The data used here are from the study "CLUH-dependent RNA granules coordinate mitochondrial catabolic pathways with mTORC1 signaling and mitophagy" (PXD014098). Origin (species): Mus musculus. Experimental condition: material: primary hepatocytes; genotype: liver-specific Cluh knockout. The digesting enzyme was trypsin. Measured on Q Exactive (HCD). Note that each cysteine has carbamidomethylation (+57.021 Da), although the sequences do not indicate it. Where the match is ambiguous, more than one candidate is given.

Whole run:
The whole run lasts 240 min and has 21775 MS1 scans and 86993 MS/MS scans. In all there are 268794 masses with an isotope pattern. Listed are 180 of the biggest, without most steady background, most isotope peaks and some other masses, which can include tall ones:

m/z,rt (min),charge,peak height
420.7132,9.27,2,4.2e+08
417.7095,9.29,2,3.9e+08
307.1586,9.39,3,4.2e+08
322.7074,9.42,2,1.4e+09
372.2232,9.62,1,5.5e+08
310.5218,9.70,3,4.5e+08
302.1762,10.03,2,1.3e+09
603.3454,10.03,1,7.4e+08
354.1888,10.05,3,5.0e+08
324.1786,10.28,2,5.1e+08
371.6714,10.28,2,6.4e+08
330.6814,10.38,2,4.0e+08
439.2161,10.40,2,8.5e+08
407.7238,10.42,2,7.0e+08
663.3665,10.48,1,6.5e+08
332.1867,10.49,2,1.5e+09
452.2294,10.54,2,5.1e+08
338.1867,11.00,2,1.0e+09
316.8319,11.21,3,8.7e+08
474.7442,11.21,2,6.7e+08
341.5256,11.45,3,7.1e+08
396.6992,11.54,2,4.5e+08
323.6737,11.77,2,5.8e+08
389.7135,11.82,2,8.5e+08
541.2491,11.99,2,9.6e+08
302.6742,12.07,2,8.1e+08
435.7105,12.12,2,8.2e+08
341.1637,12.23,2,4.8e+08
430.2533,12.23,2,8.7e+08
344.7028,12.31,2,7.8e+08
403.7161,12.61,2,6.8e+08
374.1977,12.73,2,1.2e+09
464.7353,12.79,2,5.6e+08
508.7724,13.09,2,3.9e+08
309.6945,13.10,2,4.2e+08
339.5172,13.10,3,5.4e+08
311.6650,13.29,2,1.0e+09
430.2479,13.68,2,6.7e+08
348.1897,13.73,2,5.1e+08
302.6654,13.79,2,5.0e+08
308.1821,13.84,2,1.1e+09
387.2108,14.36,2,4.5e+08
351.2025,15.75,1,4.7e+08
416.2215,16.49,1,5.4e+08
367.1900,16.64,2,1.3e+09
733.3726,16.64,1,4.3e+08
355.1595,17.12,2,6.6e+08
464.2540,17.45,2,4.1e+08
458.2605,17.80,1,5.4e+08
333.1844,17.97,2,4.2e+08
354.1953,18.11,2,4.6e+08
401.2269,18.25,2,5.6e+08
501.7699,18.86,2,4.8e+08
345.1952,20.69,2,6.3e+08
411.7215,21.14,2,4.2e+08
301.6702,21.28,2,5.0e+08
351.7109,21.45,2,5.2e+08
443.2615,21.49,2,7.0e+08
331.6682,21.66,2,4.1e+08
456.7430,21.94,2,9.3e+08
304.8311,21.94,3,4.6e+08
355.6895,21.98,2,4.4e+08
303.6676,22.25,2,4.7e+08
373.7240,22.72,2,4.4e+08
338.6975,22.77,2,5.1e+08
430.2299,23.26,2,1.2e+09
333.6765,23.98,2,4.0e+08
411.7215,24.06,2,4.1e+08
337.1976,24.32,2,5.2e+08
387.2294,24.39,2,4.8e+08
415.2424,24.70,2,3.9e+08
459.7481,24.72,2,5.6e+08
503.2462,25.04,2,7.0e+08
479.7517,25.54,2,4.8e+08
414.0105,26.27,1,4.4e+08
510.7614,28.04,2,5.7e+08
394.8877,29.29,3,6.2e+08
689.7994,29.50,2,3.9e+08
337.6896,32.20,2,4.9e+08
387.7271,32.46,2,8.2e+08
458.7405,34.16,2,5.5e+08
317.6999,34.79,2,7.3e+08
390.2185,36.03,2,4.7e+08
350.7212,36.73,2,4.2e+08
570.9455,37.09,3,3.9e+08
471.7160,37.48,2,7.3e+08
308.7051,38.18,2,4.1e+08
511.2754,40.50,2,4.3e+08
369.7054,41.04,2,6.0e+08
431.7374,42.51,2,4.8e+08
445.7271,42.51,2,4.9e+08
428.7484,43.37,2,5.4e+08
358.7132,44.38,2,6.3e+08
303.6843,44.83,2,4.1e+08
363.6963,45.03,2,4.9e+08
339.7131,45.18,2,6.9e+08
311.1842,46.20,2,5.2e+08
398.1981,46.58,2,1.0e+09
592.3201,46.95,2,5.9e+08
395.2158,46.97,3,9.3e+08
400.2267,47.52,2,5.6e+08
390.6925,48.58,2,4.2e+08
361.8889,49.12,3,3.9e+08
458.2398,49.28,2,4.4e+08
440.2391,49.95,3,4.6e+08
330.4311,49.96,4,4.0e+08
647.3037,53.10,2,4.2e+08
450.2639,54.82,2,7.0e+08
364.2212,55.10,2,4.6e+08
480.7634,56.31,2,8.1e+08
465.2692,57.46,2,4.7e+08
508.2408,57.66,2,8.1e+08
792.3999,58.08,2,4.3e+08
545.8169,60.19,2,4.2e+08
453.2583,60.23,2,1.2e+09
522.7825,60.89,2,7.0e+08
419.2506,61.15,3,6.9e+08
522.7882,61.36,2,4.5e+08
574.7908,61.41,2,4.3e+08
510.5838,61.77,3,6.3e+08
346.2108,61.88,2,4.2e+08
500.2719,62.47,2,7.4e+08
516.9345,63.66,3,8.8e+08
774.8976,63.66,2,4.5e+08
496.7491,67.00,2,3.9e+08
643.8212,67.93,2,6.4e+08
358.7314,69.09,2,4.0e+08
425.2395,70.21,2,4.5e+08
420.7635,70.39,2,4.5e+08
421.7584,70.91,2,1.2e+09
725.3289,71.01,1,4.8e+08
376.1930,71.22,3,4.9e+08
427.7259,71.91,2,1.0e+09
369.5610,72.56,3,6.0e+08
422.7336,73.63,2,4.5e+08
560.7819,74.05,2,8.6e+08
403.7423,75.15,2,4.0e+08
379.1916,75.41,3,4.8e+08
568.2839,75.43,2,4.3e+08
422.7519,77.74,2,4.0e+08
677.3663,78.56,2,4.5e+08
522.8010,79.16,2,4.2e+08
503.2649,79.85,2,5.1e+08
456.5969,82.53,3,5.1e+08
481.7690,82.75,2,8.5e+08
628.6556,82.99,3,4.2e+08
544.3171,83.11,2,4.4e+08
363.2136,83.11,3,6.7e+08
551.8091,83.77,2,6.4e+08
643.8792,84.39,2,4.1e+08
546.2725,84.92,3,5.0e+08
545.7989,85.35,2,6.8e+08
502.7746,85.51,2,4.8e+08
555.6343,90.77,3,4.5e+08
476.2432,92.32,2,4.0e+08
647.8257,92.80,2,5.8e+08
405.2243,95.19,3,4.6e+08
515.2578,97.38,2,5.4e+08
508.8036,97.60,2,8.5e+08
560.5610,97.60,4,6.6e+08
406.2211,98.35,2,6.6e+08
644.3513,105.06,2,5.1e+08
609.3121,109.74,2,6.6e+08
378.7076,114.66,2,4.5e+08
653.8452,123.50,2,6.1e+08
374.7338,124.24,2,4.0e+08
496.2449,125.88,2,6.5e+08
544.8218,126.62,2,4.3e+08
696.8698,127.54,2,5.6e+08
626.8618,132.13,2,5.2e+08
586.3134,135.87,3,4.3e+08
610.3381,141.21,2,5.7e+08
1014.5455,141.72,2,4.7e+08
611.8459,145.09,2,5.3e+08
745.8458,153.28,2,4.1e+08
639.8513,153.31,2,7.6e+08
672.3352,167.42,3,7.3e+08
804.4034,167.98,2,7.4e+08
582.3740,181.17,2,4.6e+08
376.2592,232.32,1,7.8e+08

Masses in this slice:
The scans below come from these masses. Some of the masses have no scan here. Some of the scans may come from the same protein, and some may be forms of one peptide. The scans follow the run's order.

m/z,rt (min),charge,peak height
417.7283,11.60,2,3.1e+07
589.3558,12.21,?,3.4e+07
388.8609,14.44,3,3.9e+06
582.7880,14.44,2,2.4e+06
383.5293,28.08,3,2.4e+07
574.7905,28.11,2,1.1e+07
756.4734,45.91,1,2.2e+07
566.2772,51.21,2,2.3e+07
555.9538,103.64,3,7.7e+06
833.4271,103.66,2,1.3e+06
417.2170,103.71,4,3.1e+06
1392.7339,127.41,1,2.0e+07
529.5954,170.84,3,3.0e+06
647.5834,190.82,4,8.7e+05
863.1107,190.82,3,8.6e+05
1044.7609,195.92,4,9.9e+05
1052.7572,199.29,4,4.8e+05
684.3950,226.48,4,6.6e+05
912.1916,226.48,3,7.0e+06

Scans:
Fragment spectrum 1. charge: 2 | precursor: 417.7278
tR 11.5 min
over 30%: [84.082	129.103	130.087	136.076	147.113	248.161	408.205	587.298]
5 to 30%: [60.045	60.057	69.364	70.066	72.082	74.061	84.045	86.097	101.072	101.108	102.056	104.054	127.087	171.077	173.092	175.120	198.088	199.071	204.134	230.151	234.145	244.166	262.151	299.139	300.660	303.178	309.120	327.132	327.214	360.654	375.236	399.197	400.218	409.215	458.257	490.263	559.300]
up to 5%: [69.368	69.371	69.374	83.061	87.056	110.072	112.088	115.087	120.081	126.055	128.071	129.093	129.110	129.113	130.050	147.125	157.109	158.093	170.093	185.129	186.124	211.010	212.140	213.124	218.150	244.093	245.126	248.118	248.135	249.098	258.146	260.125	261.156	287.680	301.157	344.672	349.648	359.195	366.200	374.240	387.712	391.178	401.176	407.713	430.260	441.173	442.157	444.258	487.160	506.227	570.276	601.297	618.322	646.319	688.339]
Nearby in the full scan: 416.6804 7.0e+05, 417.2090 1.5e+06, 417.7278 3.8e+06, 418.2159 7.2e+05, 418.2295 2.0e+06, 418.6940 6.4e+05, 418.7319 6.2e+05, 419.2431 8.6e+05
Peak assignments:
* 147.11 = y1
* 248.16 = y2
* 327.21 = b3
* 458.26 = b4
* 587.30 = b5
* 688.34 = b6
* 344.67 = b6++
* 129.10 = y1-H2O
* 130.09 = y1-NH3
* 230.15 = y2-H2O
* 359.20 = y3-H2O
* 570.28 = b5-NH3
* 129.11 = a1
* 430.26 = a4
* 559.30 = a5
* 409.22 = parent-NH3++
* 72.08 = imm. V
* 74.06 = imm. T
* 84.05 = imm. E-H2O
* 84.08 = imm. K-NH3
* 101.11 = imm. K
* 102.06 = imm. E
* 104.05 = imm. M
* 112.09 = imm. R-NH3
Peptide: RAVMETK [high, 85%]; alternatively something unlisted [very low, 15%]
Protein: Fatty-acid amide hydrolase 1 (Faah, O08914)

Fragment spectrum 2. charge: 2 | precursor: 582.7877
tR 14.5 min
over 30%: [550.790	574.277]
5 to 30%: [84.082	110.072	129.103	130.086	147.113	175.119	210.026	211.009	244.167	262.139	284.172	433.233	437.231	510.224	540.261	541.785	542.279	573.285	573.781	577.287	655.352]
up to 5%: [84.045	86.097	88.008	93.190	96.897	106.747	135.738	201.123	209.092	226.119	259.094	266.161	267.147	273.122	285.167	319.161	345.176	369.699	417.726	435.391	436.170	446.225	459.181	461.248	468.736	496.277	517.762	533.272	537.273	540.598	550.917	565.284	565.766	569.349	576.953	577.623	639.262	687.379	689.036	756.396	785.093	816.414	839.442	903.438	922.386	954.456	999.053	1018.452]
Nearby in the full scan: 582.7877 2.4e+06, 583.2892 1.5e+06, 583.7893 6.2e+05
Peak assignments:
* 147.11 = y1
* 262.14 = y2
* 510.22 = y4
* 639.26 = y5
* 285.17 = b2
* 655.35 = b6
* 756.40 = b7
* 903.44 = b8
* 1018.45 = b9
* 129.10 = y1-H2O
* 130.09 = y1-NH3
* 345.18 = y3-CH4SO
* 446.23 = y4-CH4SO
* 816.41 = y8-CH4SO
* 369.70 = b7-H2O++
* 839.44 = b8-CH4SO
* 550.79 = parent-CH4SO++
* 573.78 = parent-H2O++
* 574.28 = parent-NH3++
* 84.05 = imm. E-H2O
* 84.08 = imm. K-NH3
* 86.10 = imm. L/I
Peptide: QRAGLETM(ox)DK [very high, 99%]
Protein: Fatty-acid amide hydrolase 1 (Faah, O08914)

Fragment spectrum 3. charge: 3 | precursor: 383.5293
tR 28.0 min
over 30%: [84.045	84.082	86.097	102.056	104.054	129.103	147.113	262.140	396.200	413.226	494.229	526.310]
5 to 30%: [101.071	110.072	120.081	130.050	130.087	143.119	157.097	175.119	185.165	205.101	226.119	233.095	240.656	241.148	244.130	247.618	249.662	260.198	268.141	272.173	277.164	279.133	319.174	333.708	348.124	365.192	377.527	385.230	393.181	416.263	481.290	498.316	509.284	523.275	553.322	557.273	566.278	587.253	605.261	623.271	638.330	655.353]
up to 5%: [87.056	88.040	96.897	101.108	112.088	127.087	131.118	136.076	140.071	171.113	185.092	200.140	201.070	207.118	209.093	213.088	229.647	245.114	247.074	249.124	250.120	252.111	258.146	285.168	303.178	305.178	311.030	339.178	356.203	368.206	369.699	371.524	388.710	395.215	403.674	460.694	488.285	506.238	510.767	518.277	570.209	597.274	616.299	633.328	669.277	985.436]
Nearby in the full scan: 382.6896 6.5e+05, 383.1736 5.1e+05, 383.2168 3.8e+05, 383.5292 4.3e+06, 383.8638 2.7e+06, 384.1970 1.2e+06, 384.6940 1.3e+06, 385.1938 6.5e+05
Compared with scan 2, this peptide measures about 15.99 Da lighter. The peaks in common include that scan's b2, b6, y1 and y2. Shifted by that mass: that scan's y4 to 494.23, y5 to 623.27.
Peak assignments:
* 147.11 = y1
* 262.14 = y2
* 393.18 = y3
* 494.23 = y4
* 247.62 = y4++
* 623.27 = y5
* 510.77 = y9++
* 285.17 = b2
* 356.20 = b3
* 413.23 = b4
* 207.12 = b4++
* 526.31 = b5
* 655.35 = b6
* 129.10 = y1-H2O
* 130.09 = y1-NH3
* 244.13 = y2-H2O
* 245.11 = y2-NH3
* 605.26 = y5-H2O
* 268.14 = b2-NH3
* 339.18 = b3-NH3
* 395.22 = b4-H2O
* 396.20 = b4-NH3
* 509.28 = b5-NH3
* 638.33 = b6-NH3
* 319.17 = b6-H2O++
* 369.70 = b7-H2O++
* 985.44 = b9-NH3
* 101.07 = a1
* 385.23 = a4
* 498.32 = a5
* 377.53 = parent-H2O+++
* 143.12 = internal GL-CO
* 171.11 = internal GL
* 205.10 = internal TM-CO
* 233.10 = internal TM
* 247.07 = internal MD
* 348.12 = internal TMD
* 84.05 = imm. E-H2O
* 84.08 = imm. K-NH3
* 86.10 = imm. L/I
* 88.04 = imm. D
* 101.11 = imm. K
* 102.06 = imm. E
* 104.05 = imm. M
* 112.09 = imm. R-NH3
Peptide: QRAGLETMDK [very high, 99%]
Protein: Fatty-acid amide hydrolase 1 (Faah, O08914)

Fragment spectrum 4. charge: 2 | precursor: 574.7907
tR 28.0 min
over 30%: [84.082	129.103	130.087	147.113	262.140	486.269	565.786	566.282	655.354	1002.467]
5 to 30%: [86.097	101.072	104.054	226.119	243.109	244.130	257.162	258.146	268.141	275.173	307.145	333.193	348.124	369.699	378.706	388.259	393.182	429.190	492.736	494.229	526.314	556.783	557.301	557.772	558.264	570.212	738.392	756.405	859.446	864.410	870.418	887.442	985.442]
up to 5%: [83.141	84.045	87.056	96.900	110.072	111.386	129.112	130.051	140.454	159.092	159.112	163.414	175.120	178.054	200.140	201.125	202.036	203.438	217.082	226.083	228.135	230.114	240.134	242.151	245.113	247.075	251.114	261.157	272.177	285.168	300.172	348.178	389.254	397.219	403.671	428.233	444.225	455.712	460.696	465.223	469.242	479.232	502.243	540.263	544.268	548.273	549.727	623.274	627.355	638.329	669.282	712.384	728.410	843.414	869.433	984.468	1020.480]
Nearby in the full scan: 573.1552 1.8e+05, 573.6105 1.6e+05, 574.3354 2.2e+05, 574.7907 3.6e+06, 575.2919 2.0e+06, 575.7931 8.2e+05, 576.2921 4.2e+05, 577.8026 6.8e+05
Same neutral mass as scan 3, in a different charge state and at about the same time. Shared peaks include that scan's b2, b5, b6, y1, y2, y3, y4 and y5.
Peak assignments:
* 147.11 = y1
* 262.14 = y2
* 393.18 = y3
* 494.23 = y4
* 623.27 = y5
* 864.41 = y8
* 285.17 = b2
* 526.31 = b5
* 655.35 = b6
* 756.41 = b7
* 378.71 = b7++
* 887.44 = b8
* 444.23 = b8++
* 1002.47 = b9
* 129.10 = y1-H2O
* 130.09 = y1-NH3
* 244.13 = y2-H2O
* 245.11 = y2-NH3
* 502.24 = y9-NH3++
* 268.14 = b2-NH3
* 638.33 = b6-NH3
* 738.39 = b7-H2O
* 369.70 = b7-H2O++
* 869.43 = b8-H2O
* 870.42 = b8-NH3
* 984.47 = b9-H2O
* 985.44 = b9-NH3
* 492.74 = b9-H2O++
* 101.07 = a1
* 627.36 = a6
* 728.41 = a7
* 859.45 = a8
* 565.79 = parent-H2O++
* 566.28 = parent-NH3++
* 242.15 = internal AGL
* 247.08 = internal MD
* 348.12 = internal TMD
* 84.05 = imm. E-H2O
* 84.08 = imm. K-NH3
* 86.10 = imm. L/I
* 104.05 = imm. M
Peptide: QRAGLETMDK [very high, 99%]
Protein: Fatty-acid amide hydrolase 1 (Faah, O08914)

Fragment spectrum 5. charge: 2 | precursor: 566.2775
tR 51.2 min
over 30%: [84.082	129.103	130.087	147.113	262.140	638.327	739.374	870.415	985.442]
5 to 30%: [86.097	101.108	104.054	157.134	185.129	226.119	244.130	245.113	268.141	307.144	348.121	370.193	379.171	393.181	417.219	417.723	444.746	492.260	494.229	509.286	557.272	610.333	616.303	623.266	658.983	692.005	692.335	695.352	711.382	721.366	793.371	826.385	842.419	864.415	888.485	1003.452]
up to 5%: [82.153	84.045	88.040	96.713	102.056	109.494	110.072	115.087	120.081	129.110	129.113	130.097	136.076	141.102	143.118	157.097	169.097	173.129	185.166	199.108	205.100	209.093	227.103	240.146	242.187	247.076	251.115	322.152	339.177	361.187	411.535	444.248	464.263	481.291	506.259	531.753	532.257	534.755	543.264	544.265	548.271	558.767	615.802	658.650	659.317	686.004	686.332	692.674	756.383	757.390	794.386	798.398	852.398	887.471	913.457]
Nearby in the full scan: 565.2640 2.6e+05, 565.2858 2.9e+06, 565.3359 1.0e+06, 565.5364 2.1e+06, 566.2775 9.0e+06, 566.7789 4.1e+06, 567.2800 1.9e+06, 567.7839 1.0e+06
Against scan 3, the neutral mass is about 17.03 Da lighter. Shared peaks include scan 3's y1, y2, y3, y4 and y5. Shifted by that mass: scan 3's b2 to 268.14, b3 to 339.18, b5 to 509.29, b6 to 638.33.
Peak assignments:
* 147.11 = y1
* 262.14 = y2
* 393.18 = y3
* 494.23 = y4
* 623.27 = y5
* 793.37 = y7
* 864.42 = y8
* 268.14 = b2
* 339.18 = b3
* 509.29 = b5
* 638.33 = b6
* 739.37 = b7
* 370.19 = b7++
* 870.42 = b8
* 985.44 = b9
* 129.10 = y1-H2O
* 130.09 = y1-NH3
* 244.13 = y2-H2O
* 245.11 = y2-NH3
* 251.12 = b2-NH3
* 322.15 = b3-NH3
* 379.17 = b4-NH3
* 492.26 = b5-NH3
* 721.37 = b7-H2O
* 361.19 = b7-H2O++
* 852.40 = b8-H2O
* 84.05 = a1
* 240.15 = a2
* 481.29 = a5
* 610.33 = a6
* 711.38 = a7
* 842.42 = a8
* 557.27 = parent-H2O++
* 247.08 = internal MD
* 348.12 = internal TMD
* 84.08 = imm. K-NH3
* 86.10 = imm. L/I
* 88.04 = imm. D
* 101.11 = imm. K
* 102.06 = imm. E
* 104.05 = imm. M
* 129.11 = imm. R
Peptide: (pyro)-QRAGLETMDK [very high, 99%]
Protein: Fatty-acid amide hydrolase 1 (Faah, O08914)

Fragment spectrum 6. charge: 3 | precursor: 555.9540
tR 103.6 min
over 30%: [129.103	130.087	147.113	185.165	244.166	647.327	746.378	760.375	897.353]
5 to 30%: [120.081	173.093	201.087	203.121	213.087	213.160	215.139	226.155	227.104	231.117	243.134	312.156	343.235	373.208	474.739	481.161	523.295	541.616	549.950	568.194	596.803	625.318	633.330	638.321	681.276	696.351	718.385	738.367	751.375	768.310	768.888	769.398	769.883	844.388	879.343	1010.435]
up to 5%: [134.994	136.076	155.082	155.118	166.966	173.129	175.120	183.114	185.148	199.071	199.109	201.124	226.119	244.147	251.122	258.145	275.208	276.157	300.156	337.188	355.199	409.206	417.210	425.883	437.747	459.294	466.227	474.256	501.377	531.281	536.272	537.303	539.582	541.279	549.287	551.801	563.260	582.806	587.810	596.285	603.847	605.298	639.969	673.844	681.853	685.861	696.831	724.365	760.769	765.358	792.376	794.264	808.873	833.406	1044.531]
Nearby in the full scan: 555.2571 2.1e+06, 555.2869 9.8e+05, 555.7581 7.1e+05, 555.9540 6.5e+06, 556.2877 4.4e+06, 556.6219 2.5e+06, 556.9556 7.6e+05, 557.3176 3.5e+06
Peak assignments:
* 147.11 = y1
* 276.16 = y2
* 373.21 = y3
* 474.26 = y4
* 605.30 = y5
* 718.39 = y6
* 437.75 = y7++
* 551.80 = y9++
* 792.38 = b6
* 474.74 = b7++
* 531.28 = b8++
* 596.80 = b9++
* 647.33 = b10++
* 760.38 = b12++
* 129.10 = y1-H2O
* 130.09 = y1-NH3
* 258.15 = y2-H2O
* 355.20 = y3-H2O
* 685.86 = y11-NH3++
* 417.21 = b3-H2O
* 466.23 = b7-NH3++
* 1044.53 = b8-NH3
* 638.32 = b10-H2O++
* 751.38 = b12-H2O++
* 251.12 = a2
* 549.95 = parent-H2O+++
* 120.08 = imm. F
Peptide: FMREVERLMTPEK [very high, 99%]
Protein: Fatty-acid amide hydrolase 1 (Faah, O08914)

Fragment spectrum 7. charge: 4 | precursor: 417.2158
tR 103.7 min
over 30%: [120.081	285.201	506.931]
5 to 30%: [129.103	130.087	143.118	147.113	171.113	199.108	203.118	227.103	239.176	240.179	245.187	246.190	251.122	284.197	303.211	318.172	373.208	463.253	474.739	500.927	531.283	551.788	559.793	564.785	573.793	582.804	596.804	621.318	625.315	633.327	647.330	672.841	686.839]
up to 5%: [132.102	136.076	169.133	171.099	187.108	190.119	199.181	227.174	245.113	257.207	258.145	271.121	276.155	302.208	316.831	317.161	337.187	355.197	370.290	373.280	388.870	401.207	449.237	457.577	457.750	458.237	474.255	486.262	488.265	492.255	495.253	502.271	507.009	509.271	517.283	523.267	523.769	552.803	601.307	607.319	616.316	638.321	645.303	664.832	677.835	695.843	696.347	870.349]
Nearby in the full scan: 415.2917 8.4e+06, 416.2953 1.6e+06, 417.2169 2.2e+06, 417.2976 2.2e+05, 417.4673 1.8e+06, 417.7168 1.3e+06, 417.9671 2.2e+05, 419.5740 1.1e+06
The same neutral mass as scan 6, in a different charge state and at about the same time. Shared peaks include scan 6's b7++, b8++, b9++, b10++, y1, y2, y3 and y4.
Peak assignments:
* 147.11 = y1
* 276.16 = y2
* 373.21 = y3
* 187.11 = y3++
* 474.26 = y4
* 502.27 = y8++
* 616.32 = y10++
* 463.25 = y11+++
* 506.93 = y12+++
* 474.74 = b7++
* 316.83 = b7+++
* 531.28 = b8++
* 596.80 = b9++
* 647.33 = b10++
* 695.84 = b11++
* 129.10 = y1-H2O
* 130.09 = y1-NH3
* 258.15 = y2-H2O
* 355.20 = y3-H2O
* 607.32 = y10-H2O++
* 638.32 = b10-H2O++
* 686.84 = b11-H2O++
* 251.12 = a2
* 171.11 = internal TP-CO
* 199.11 = internal TP
* 227.10 = internal PE
* 120.08 = imm. F
* 317.16 = b7+++ isotope
* 696.35 = b11++ isotope
Peptide: FMREVERLMTPEK [very high, 99%]
Protein: Fatty-acid amide hydrolase 1 (Faah, O08914)

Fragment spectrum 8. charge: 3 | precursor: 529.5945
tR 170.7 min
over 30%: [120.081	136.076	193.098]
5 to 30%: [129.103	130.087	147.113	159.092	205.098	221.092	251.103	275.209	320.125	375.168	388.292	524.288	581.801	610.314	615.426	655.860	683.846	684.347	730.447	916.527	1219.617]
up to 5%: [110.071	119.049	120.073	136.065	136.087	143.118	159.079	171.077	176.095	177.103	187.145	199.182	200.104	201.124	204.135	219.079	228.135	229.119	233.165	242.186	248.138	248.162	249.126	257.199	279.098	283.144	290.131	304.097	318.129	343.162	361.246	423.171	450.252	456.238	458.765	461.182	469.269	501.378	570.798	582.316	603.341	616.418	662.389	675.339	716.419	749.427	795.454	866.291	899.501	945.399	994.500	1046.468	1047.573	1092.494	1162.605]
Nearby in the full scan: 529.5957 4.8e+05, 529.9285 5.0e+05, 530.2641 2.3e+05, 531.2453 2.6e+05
Peak assignments:
* 147.11 = y1
* 275.21 = y2
* 388.29 = y3
* 501.38 = y4
* 615.43 = y5
* 730.45 = y6
* 916.53 = y7
* 458.77 = y7++
* 1047.57 = y8
* 524.29 = y8++
* 1162.61 = y9
* 581.80 = y9++
* 1219.62 = y10
* 610.31 = y10++
* 683.85 = y11++
* 221.09 = b2
* 129.10 = y1-H2O
* 130.09 = y1-NH3
* 257.20 = y2-H2O
* 899.50 = y7-NH3
* 450.25 = y7-NH3++
* 675.34 = y11-NH3++
* 193.10 = a2
* 177.10 = internal FG-CO
* 205.10 = internal FG
* 228.14 = internal NI
* 242.19 = internal LK
* 290.13 = internal MW-CO
* 304.10 = internal GDM
* 318.13 = internal MW
* 320.13 = internal FGD
* 343.16 = internal DNI
* 120.08 = imm. F
* 136.08 = imm. Y
* 159.09 = imm. W
* 684.35 = y11++ isotope
Peptide: GYFGDMWDNILKK [very high, 99%]
Protein: Fatty-acid amide hydrolase 1 (Faah, O08914)

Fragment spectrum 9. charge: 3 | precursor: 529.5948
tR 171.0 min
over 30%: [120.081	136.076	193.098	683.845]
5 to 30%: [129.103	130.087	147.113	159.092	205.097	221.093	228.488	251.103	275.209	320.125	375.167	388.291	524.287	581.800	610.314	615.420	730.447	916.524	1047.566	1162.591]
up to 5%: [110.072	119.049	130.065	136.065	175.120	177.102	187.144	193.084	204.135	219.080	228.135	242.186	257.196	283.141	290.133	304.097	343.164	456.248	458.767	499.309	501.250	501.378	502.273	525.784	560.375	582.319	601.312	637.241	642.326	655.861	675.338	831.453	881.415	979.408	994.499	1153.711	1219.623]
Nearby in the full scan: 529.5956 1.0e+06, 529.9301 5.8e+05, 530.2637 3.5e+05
Same precursor as scan 8 and at about the same time. The peaks in common include that scan's y7++, y8, y8++, y9, y9++, y10, y10++ and y11++.
Peak assignments:
* 147.11 = y1
* 275.21 = y2
* 388.29 = y3
* 501.38 = y4
* 615.42 = y5
* 730.45 = y6
* 916.52 = y7
* 458.77 = y7++
* 1047.57 = y8
* 524.29 = y8++
* 1162.59 = y9
* 581.80 = y9++
* 1219.62 = y10
* 610.31 = y10++
* 683.85 = y11++
* 221.09 = b2
* 129.10 = y1-H2O
* 130.09 = y1-NH3
* 257.20 = y2-H2O
* 601.31 = y10-H2O++
* 675.34 = y11-NH3++
* 193.10 = a2
* 177.10 = internal FG-CO
* 205.10 = internal FG
* 228.14 = internal NI
* 242.19 = internal LK
* 304.10 = internal GDM
* 320.13 = internal FGD
* 343.16 = internal DNI
* 456.25 = internal DNIL
* 120.08 = imm. F
* 136.08 = imm. Y
* 159.09 = imm. W
Peptide: GYFGDMWDNILKK [very high, 99%]
Protein: Fatty-acid amide hydrolase 1 (Faah, O08914)

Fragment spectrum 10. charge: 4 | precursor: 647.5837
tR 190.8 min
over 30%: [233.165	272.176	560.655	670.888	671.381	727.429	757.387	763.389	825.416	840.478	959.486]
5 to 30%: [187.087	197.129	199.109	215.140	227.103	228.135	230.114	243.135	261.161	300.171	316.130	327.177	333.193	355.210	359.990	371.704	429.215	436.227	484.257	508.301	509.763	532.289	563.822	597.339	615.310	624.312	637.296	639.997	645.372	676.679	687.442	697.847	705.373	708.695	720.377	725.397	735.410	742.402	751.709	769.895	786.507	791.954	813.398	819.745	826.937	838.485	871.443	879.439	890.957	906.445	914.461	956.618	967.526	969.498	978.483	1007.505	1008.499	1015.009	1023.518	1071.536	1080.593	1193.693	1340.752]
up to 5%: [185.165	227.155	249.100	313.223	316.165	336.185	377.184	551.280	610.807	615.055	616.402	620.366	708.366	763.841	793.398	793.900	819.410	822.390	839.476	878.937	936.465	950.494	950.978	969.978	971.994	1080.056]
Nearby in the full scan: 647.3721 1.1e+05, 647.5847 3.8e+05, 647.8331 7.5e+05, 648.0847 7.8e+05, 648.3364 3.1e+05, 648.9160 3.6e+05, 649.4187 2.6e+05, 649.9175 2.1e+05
Peak assignments:
* 333.19 = y2
* 532.29 = y4
* 645.37 = y5
* 705.37 = y11++
* 769.90 = y12++
* 890.96 = y14++
* 959.49 = y15++
* 640.00 = y15+++
* 1023.52 = y16++
* 1080.06 = y17++
* 720.38 = y17+++
* 763.39 = y18+++
* 825.42 = y19+++
* 300.17 = b2
* 429.22 = b3
* 936.47 = b7
* 878.94 = b13++
* 316.17 = y2-NH3
* 950.98 = y15-NH3++
* 1015.01 = y16-NH3++
* 1071.54 = y17-NH3++
* 272.18 = a2
Peptide: LWELQHEIEMYRQSVIAQWK [very high, 99%]
Protein: Fatty-acid amide hydrolase 1 (Faah, O08914)

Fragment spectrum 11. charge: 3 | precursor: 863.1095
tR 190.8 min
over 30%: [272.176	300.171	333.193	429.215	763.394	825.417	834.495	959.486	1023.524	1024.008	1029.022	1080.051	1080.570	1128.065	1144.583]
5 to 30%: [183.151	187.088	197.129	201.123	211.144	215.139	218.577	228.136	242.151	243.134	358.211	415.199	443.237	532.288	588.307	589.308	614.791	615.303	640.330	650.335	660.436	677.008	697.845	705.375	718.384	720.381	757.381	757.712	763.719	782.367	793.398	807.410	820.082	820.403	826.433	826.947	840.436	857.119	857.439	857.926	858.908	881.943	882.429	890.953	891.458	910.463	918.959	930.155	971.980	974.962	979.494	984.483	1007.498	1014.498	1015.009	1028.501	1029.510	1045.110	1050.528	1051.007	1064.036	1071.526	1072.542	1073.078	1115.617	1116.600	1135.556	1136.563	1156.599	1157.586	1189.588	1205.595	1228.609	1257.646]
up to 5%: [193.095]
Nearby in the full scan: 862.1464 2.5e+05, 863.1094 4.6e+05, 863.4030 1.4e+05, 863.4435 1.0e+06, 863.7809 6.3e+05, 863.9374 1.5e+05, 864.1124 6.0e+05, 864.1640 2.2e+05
The same neutral mass as scan 10, at another charge and at about the same time. Recurring here: scan 10's y2, y4, y11++, y14++, y15++, y16++, y17++ and y19+++.
Peak assignments:
* 333.19 = y2
* 532.29 = y4
* 1115.62 = y9
* 705.38 = y11++
* 826.43 = y13++
* 890.95 = y14++
* 959.49 = y15++
* 1023.52 = y16++
* 1080.05 = y17++
* 1144.58 = y18++
* 825.42 = y19+++
* 300.17 = b2
* 429.22 = b3
* 807.41 = b6
* 971.98 = b15++
* 1028.50 = b16++
* 1064.04 = b17++
* 1128.07 = b18++
* 443.24 = y3-H2O
* 881.94 = y14-H2O++
* 882.43 = y14-NH3++
* 1014.50 = y16-H2O++
* 1015.01 = y16-NH3++
* 1071.53 = y17-NH3++
* 1135.56 = y18-H2O++
* 1228.61 = y19-H2O++
* 272.18 = a2
* 857.12 = parent-H2O+++
* 857.44 = parent-NH3+++
* 215.14 = internal EL-CO
* 242.15 = internal LQ
* 243.13 = internal EL
* 891.46 = y14++ isotope
Peptide: LWELQHEIEMYRQSVIAQWK [very high, 99%]
Protein: Fatty-acid amide hydrolase 1 (Faah, O08914)

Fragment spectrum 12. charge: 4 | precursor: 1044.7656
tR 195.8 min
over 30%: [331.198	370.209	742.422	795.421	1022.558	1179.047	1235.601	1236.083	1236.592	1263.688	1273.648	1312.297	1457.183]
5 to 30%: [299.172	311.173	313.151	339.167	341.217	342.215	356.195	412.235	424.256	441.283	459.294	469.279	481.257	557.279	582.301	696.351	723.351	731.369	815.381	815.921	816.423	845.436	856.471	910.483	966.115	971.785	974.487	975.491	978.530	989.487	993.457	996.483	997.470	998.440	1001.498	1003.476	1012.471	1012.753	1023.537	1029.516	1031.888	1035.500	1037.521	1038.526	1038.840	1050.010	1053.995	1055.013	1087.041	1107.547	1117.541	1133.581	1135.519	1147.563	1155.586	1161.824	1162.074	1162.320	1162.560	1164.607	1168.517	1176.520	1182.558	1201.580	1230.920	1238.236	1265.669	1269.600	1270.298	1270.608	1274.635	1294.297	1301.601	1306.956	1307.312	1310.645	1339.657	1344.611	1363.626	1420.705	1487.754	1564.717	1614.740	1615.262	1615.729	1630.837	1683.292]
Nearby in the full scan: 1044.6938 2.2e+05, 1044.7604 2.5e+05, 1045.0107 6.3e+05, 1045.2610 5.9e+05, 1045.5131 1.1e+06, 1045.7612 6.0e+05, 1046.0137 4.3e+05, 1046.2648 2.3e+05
Peak assignments:
* 331.20 = y3
* 459.29 = y4
* 742.42 = y6
* 856.47 = y7
* 1273.65 = y11
* 1420.71 = y12
* 1630.84 = y14
* 815.92 = y14++
* 582.30 = y15+++
* 996.48 = y17++
* 1054.00 = y18++
* 1135.52 = y19++
* 1179.05 = y20++
* 1235.60 = y21++
* 1344.61 = y23++
* 1457.18 = y25++
* 971.79 = y25+++
* 1236.59 = y32+++
* 1269.60 = y33+++
* 1312.30 = y35+++
* 299.17 = b3
* 370.21 = b4
* 469.28 = b5
* 1164.61 = b11
* 1263.69 = b12
* 910.48 = b17++
* 441.28 = y4-H2O
* 845.44 = b16-NH3++
* 342.22 = a4
* 311.17 = internal NVP
* 313.15 = internal PQS
* 356.20 = internal QGAV
* 412.24 = internal PWK
* 481.26 = internal PFVH
* 557.28 = internal PQSML
* 696.35 = internal PFVHTN
* 816.42 = y14++ isotope
Peptide: LQGAVPFVHTNVPQSMLSYDCSNPLFGQTMNPWKPSK [high, 90%]
Protein: Fatty-acid amide hydrolase 1 (Faah, O08914)

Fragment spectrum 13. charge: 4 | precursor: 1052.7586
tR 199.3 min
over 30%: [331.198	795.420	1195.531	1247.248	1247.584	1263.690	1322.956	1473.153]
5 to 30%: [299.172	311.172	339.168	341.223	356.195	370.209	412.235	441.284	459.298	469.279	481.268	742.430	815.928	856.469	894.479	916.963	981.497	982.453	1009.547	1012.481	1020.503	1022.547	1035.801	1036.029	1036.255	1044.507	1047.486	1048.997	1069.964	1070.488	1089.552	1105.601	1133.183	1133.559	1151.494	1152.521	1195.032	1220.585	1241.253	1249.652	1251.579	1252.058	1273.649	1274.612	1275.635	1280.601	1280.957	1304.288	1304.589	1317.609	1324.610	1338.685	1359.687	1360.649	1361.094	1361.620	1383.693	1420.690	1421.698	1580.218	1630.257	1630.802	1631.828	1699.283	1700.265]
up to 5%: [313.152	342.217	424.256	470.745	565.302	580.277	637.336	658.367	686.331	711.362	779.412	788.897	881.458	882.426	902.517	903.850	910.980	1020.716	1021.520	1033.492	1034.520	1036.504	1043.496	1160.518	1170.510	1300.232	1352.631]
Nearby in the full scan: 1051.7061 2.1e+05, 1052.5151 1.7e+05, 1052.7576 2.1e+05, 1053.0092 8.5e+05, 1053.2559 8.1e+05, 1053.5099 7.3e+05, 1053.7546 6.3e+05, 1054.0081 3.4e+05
Peak assignments:
* 331.20 = y3
* 459.30 = y4
* 742.43 = y6
* 856.47 = y7
* 1473.15 = y25++
* 982.45 = y25+++
* 1630.26 = y28++
* 1247.25 = y32+++
* 1322.96 = y35+++
* 299.17 = b3
* 370.21 = b4
* 469.28 = b5
* 1263.69 = b12
* 441.28 = y4-H2O
* 779.41 = b15-H2O++
* 1034.52 = b19-H2O++
* 342.22 = a4
* 311.17 = internal NVP
* 313.15 = internal PQS
* 356.20 = internal QGAV
* 412.24 = internal PWK
* 1247.58 = y32+++ isotope
Peptide: LQGAVPFVHTNVPQSM(ox)LSYDCSNPLFGQTM(ox)NPWKPSK [low, 45%]; alternatively LQGAVPFVHTNVP(ox)QSM(ox)LSYDCSNPLFGQTMNPWKPSK [low, 40%]; alternatively something unlisted [very low, 15%]
Too few site-determining ions to place the modification firmly.
Protein: Fatty-acid amide hydrolase 1 (Faah, O08914)

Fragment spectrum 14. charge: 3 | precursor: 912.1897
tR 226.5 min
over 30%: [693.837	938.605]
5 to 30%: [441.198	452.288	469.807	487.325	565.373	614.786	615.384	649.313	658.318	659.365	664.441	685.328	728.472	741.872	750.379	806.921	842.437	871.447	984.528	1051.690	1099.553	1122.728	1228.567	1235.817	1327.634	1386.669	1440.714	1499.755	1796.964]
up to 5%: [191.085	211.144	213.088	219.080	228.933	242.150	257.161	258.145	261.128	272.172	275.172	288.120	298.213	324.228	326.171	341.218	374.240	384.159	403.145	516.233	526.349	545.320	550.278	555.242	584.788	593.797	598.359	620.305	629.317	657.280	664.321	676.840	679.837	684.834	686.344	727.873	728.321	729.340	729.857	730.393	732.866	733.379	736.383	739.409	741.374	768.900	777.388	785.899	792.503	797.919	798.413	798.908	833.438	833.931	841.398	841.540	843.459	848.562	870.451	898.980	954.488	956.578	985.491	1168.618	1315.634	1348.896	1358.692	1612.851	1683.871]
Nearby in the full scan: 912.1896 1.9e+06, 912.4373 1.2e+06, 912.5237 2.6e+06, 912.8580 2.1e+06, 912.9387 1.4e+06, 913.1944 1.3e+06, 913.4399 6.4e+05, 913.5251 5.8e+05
Peak assignments:
* 275.17 = y2
* 374.24 = y3
* 487.33 = y4
* 615.38 = y5
* 728.47 = y6
* 938.61 = y8
* 469.81 = y8++
* 1051.69 = y9
* 526.35 = y9++
* 1122.73 = y10
* 1235.82 = y11
* 1348.90 = y12
* 545.32 = b4
* 659.37 = b5
* 871.45 = b7
* 984.53 = b8
* 1099.55 = b9
* 550.28 = b9++
* 593.80 = b10++
* 1315.63 = b11
* 658.32 = b11++
* 1386.67 = b12
* 693.84 = b12++
* 1499.76 = b13
* 750.38 = b13++
* 806.92 = b14++
* 1683.87 = b15
* 842.44 = b15++
* 1796.96 = b16
* 898.98 = b16++
* 257.16 = y2-H2O
* 258.15 = y2-NH3
* 598.36 = y5-NH3
* 584.79 = b10-H2O++
* 649.31 = b11-H2O++
* 684.83 = b12-H2O++
* 685.33 = b12-NH3++
* 741.37 = b13-H2O++
* 741.87 = b13-NH3++
* 797.92 = b14-H2O++
* 798.41 = b14-NH3++
* 833.44 = b15-H2O++
* 833.93 = b15-NH3++
* 211.14 = internal LP
* 213.09 = internal PD
* 242.15 = internal LQ
* 288.12 = internal SEA
* 298.21 = internal ALL
* 324.23 = internal LPL
* 326.17 = internal PDL
* 341.22 = internal QLV
* 403.15 = internal DSEA
* 441.20 = internal PDLD
* 452.29 = internal PLLQ
* 565.37 = internal PLLQL
* 664.44 = internal PLLQLV
* 798.91 = b14-NH3++ isotope
Peptide: FRLQNPDLDSEALLALPLLQLVQK [very high, 99%]
Protein: Fatty-acid amide hydrolase 1 (Faah, O08914)

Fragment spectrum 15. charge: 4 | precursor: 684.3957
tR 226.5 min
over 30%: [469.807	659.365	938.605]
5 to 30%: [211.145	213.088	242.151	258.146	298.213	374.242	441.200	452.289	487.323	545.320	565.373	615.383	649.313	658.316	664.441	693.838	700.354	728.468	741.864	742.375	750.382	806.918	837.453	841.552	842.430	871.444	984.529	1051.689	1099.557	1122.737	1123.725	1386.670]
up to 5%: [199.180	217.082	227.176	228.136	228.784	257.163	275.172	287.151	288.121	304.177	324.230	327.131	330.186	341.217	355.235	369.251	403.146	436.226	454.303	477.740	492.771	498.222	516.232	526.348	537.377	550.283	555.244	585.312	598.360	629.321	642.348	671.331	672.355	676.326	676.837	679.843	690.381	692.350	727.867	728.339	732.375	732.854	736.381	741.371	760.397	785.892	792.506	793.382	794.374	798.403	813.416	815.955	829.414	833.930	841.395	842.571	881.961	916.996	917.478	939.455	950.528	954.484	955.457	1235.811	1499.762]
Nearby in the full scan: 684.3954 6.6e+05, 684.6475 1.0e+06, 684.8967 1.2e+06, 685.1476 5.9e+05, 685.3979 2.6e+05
The same neutral mass as scan 14, at another charge and at about the same time. The peaks in common include that scan's y5, y6, y8, y8++, y9, y9++, y10 and y11.
Peak assignments:
* 275.17 = y2
* 374.24 = y3
* 487.32 = y4
* 615.38 = y5
* 728.47 = y6
* 841.55 = y7
* 938.61 = y8
* 469.81 = y8++
* 1051.69 = y9
* 526.35 = y9++
* 1122.74 = y10
* 1235.81 = y11
* 304.18 = b2
* 545.32 = b4
* 659.37 = b5
* 330.19 = b5++
* 871.44 = b7
* 436.23 = b7++
* 984.53 = b8
* 492.77 = b8++
* 1099.56 = b9
* 550.28 = b9++
* 658.32 = b11++
* 1386.67 = b12
* 693.84 = b12++
* 1499.76 = b13
* 750.38 = b13++
* 806.92 = b14++
* 257.16 = y2-H2O
* 258.15 = y2-NH3
* 598.36 = y5-NH3
* 287.15 = b2-NH3
* 649.31 = b11-H2O++
* 741.37 = b13-H2O++
* 741.86 = b13-NH3++
* 798.40 = b14-NH3++
* 833.93 = b15-NH3++
* 199.18 = internal LL-CO
* 211.15 = internal LP
* 213.09 = internal PD
* 217.08 = internal SE
* 227.18 = internal LL
* 228.14 = internal VQ
* 242.15 = internal LQ
* 288.12 = internal SEA
* 298.21 = internal ALL
* 324.23 = internal LPL
* 327.13 = internal NPD
* 341.22 = internal QLV
* 355.24 = internal LLQ
* 369.25 = internal ALLA
* 403.15 = internal DSEA
* 441.20 = internal PDLD
* 452.29 = internal PLLQ
* 454.30 = internal LQLV
* 565.37 = internal PLLQL
* 664.44 = internal PLLQLV
Peptide: FRLQNPDLDSEALLALPLLQLVQK [very high, 99%]
Protein: Fatty-acid amide hydrolase 1 (Faah, O08914)

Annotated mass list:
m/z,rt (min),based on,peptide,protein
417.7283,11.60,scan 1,RAVMETK,Faah
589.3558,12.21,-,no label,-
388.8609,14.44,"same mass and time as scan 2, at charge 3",QRAGLETM(ox)DK,Faah
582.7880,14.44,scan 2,QRAGLETM(ox)DK,Faah
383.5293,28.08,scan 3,QRAGLETMDK,Faah
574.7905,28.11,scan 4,QRAGLETMDK,Faah
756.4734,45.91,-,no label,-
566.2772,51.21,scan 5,(pyro)-QRAGLETMDK,Faah
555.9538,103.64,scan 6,FMREVERLMTPEK,Faah
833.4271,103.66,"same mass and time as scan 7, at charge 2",FMREVERLMTPEK,Faah
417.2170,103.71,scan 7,FMREVERLMTPEK,Faah
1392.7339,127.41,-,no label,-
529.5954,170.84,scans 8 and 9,GYFGDMWDNILKK,Faah
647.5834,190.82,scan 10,LWELQHEIEMYRQSVIAQWK,Faah
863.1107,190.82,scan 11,LWELQHEIEMYRQSVIAQWK,Faah
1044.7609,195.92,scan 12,LQGAVPFVHTNVPQSMLSYDCSNPLFGQTMNPWKPSK,Faah
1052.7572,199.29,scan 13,LQGAVPFVHTNVPQSM(ox)LSYDCSNPLFGQTM(ox)NPWKPSK (site uncertain),Faah
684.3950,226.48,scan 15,FRLQNPDLDSEALLALPLLQLVQK,Faah
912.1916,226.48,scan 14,FRLQNPDLDSEALLALPLLQLVQK,Faah

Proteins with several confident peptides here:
- Scans 1, 2, 3, 4, 5, 6, 7, 8, 9, 10, 11, 12, 13, 14 and 15: 7 peptides of Fatty-acid amide hydrolase 1 (Faah, O08914). These scans cover residues 48-57, 62-85, 176-212, 344-350, 444-463, 525-537 and 564-576 of its 579 residues.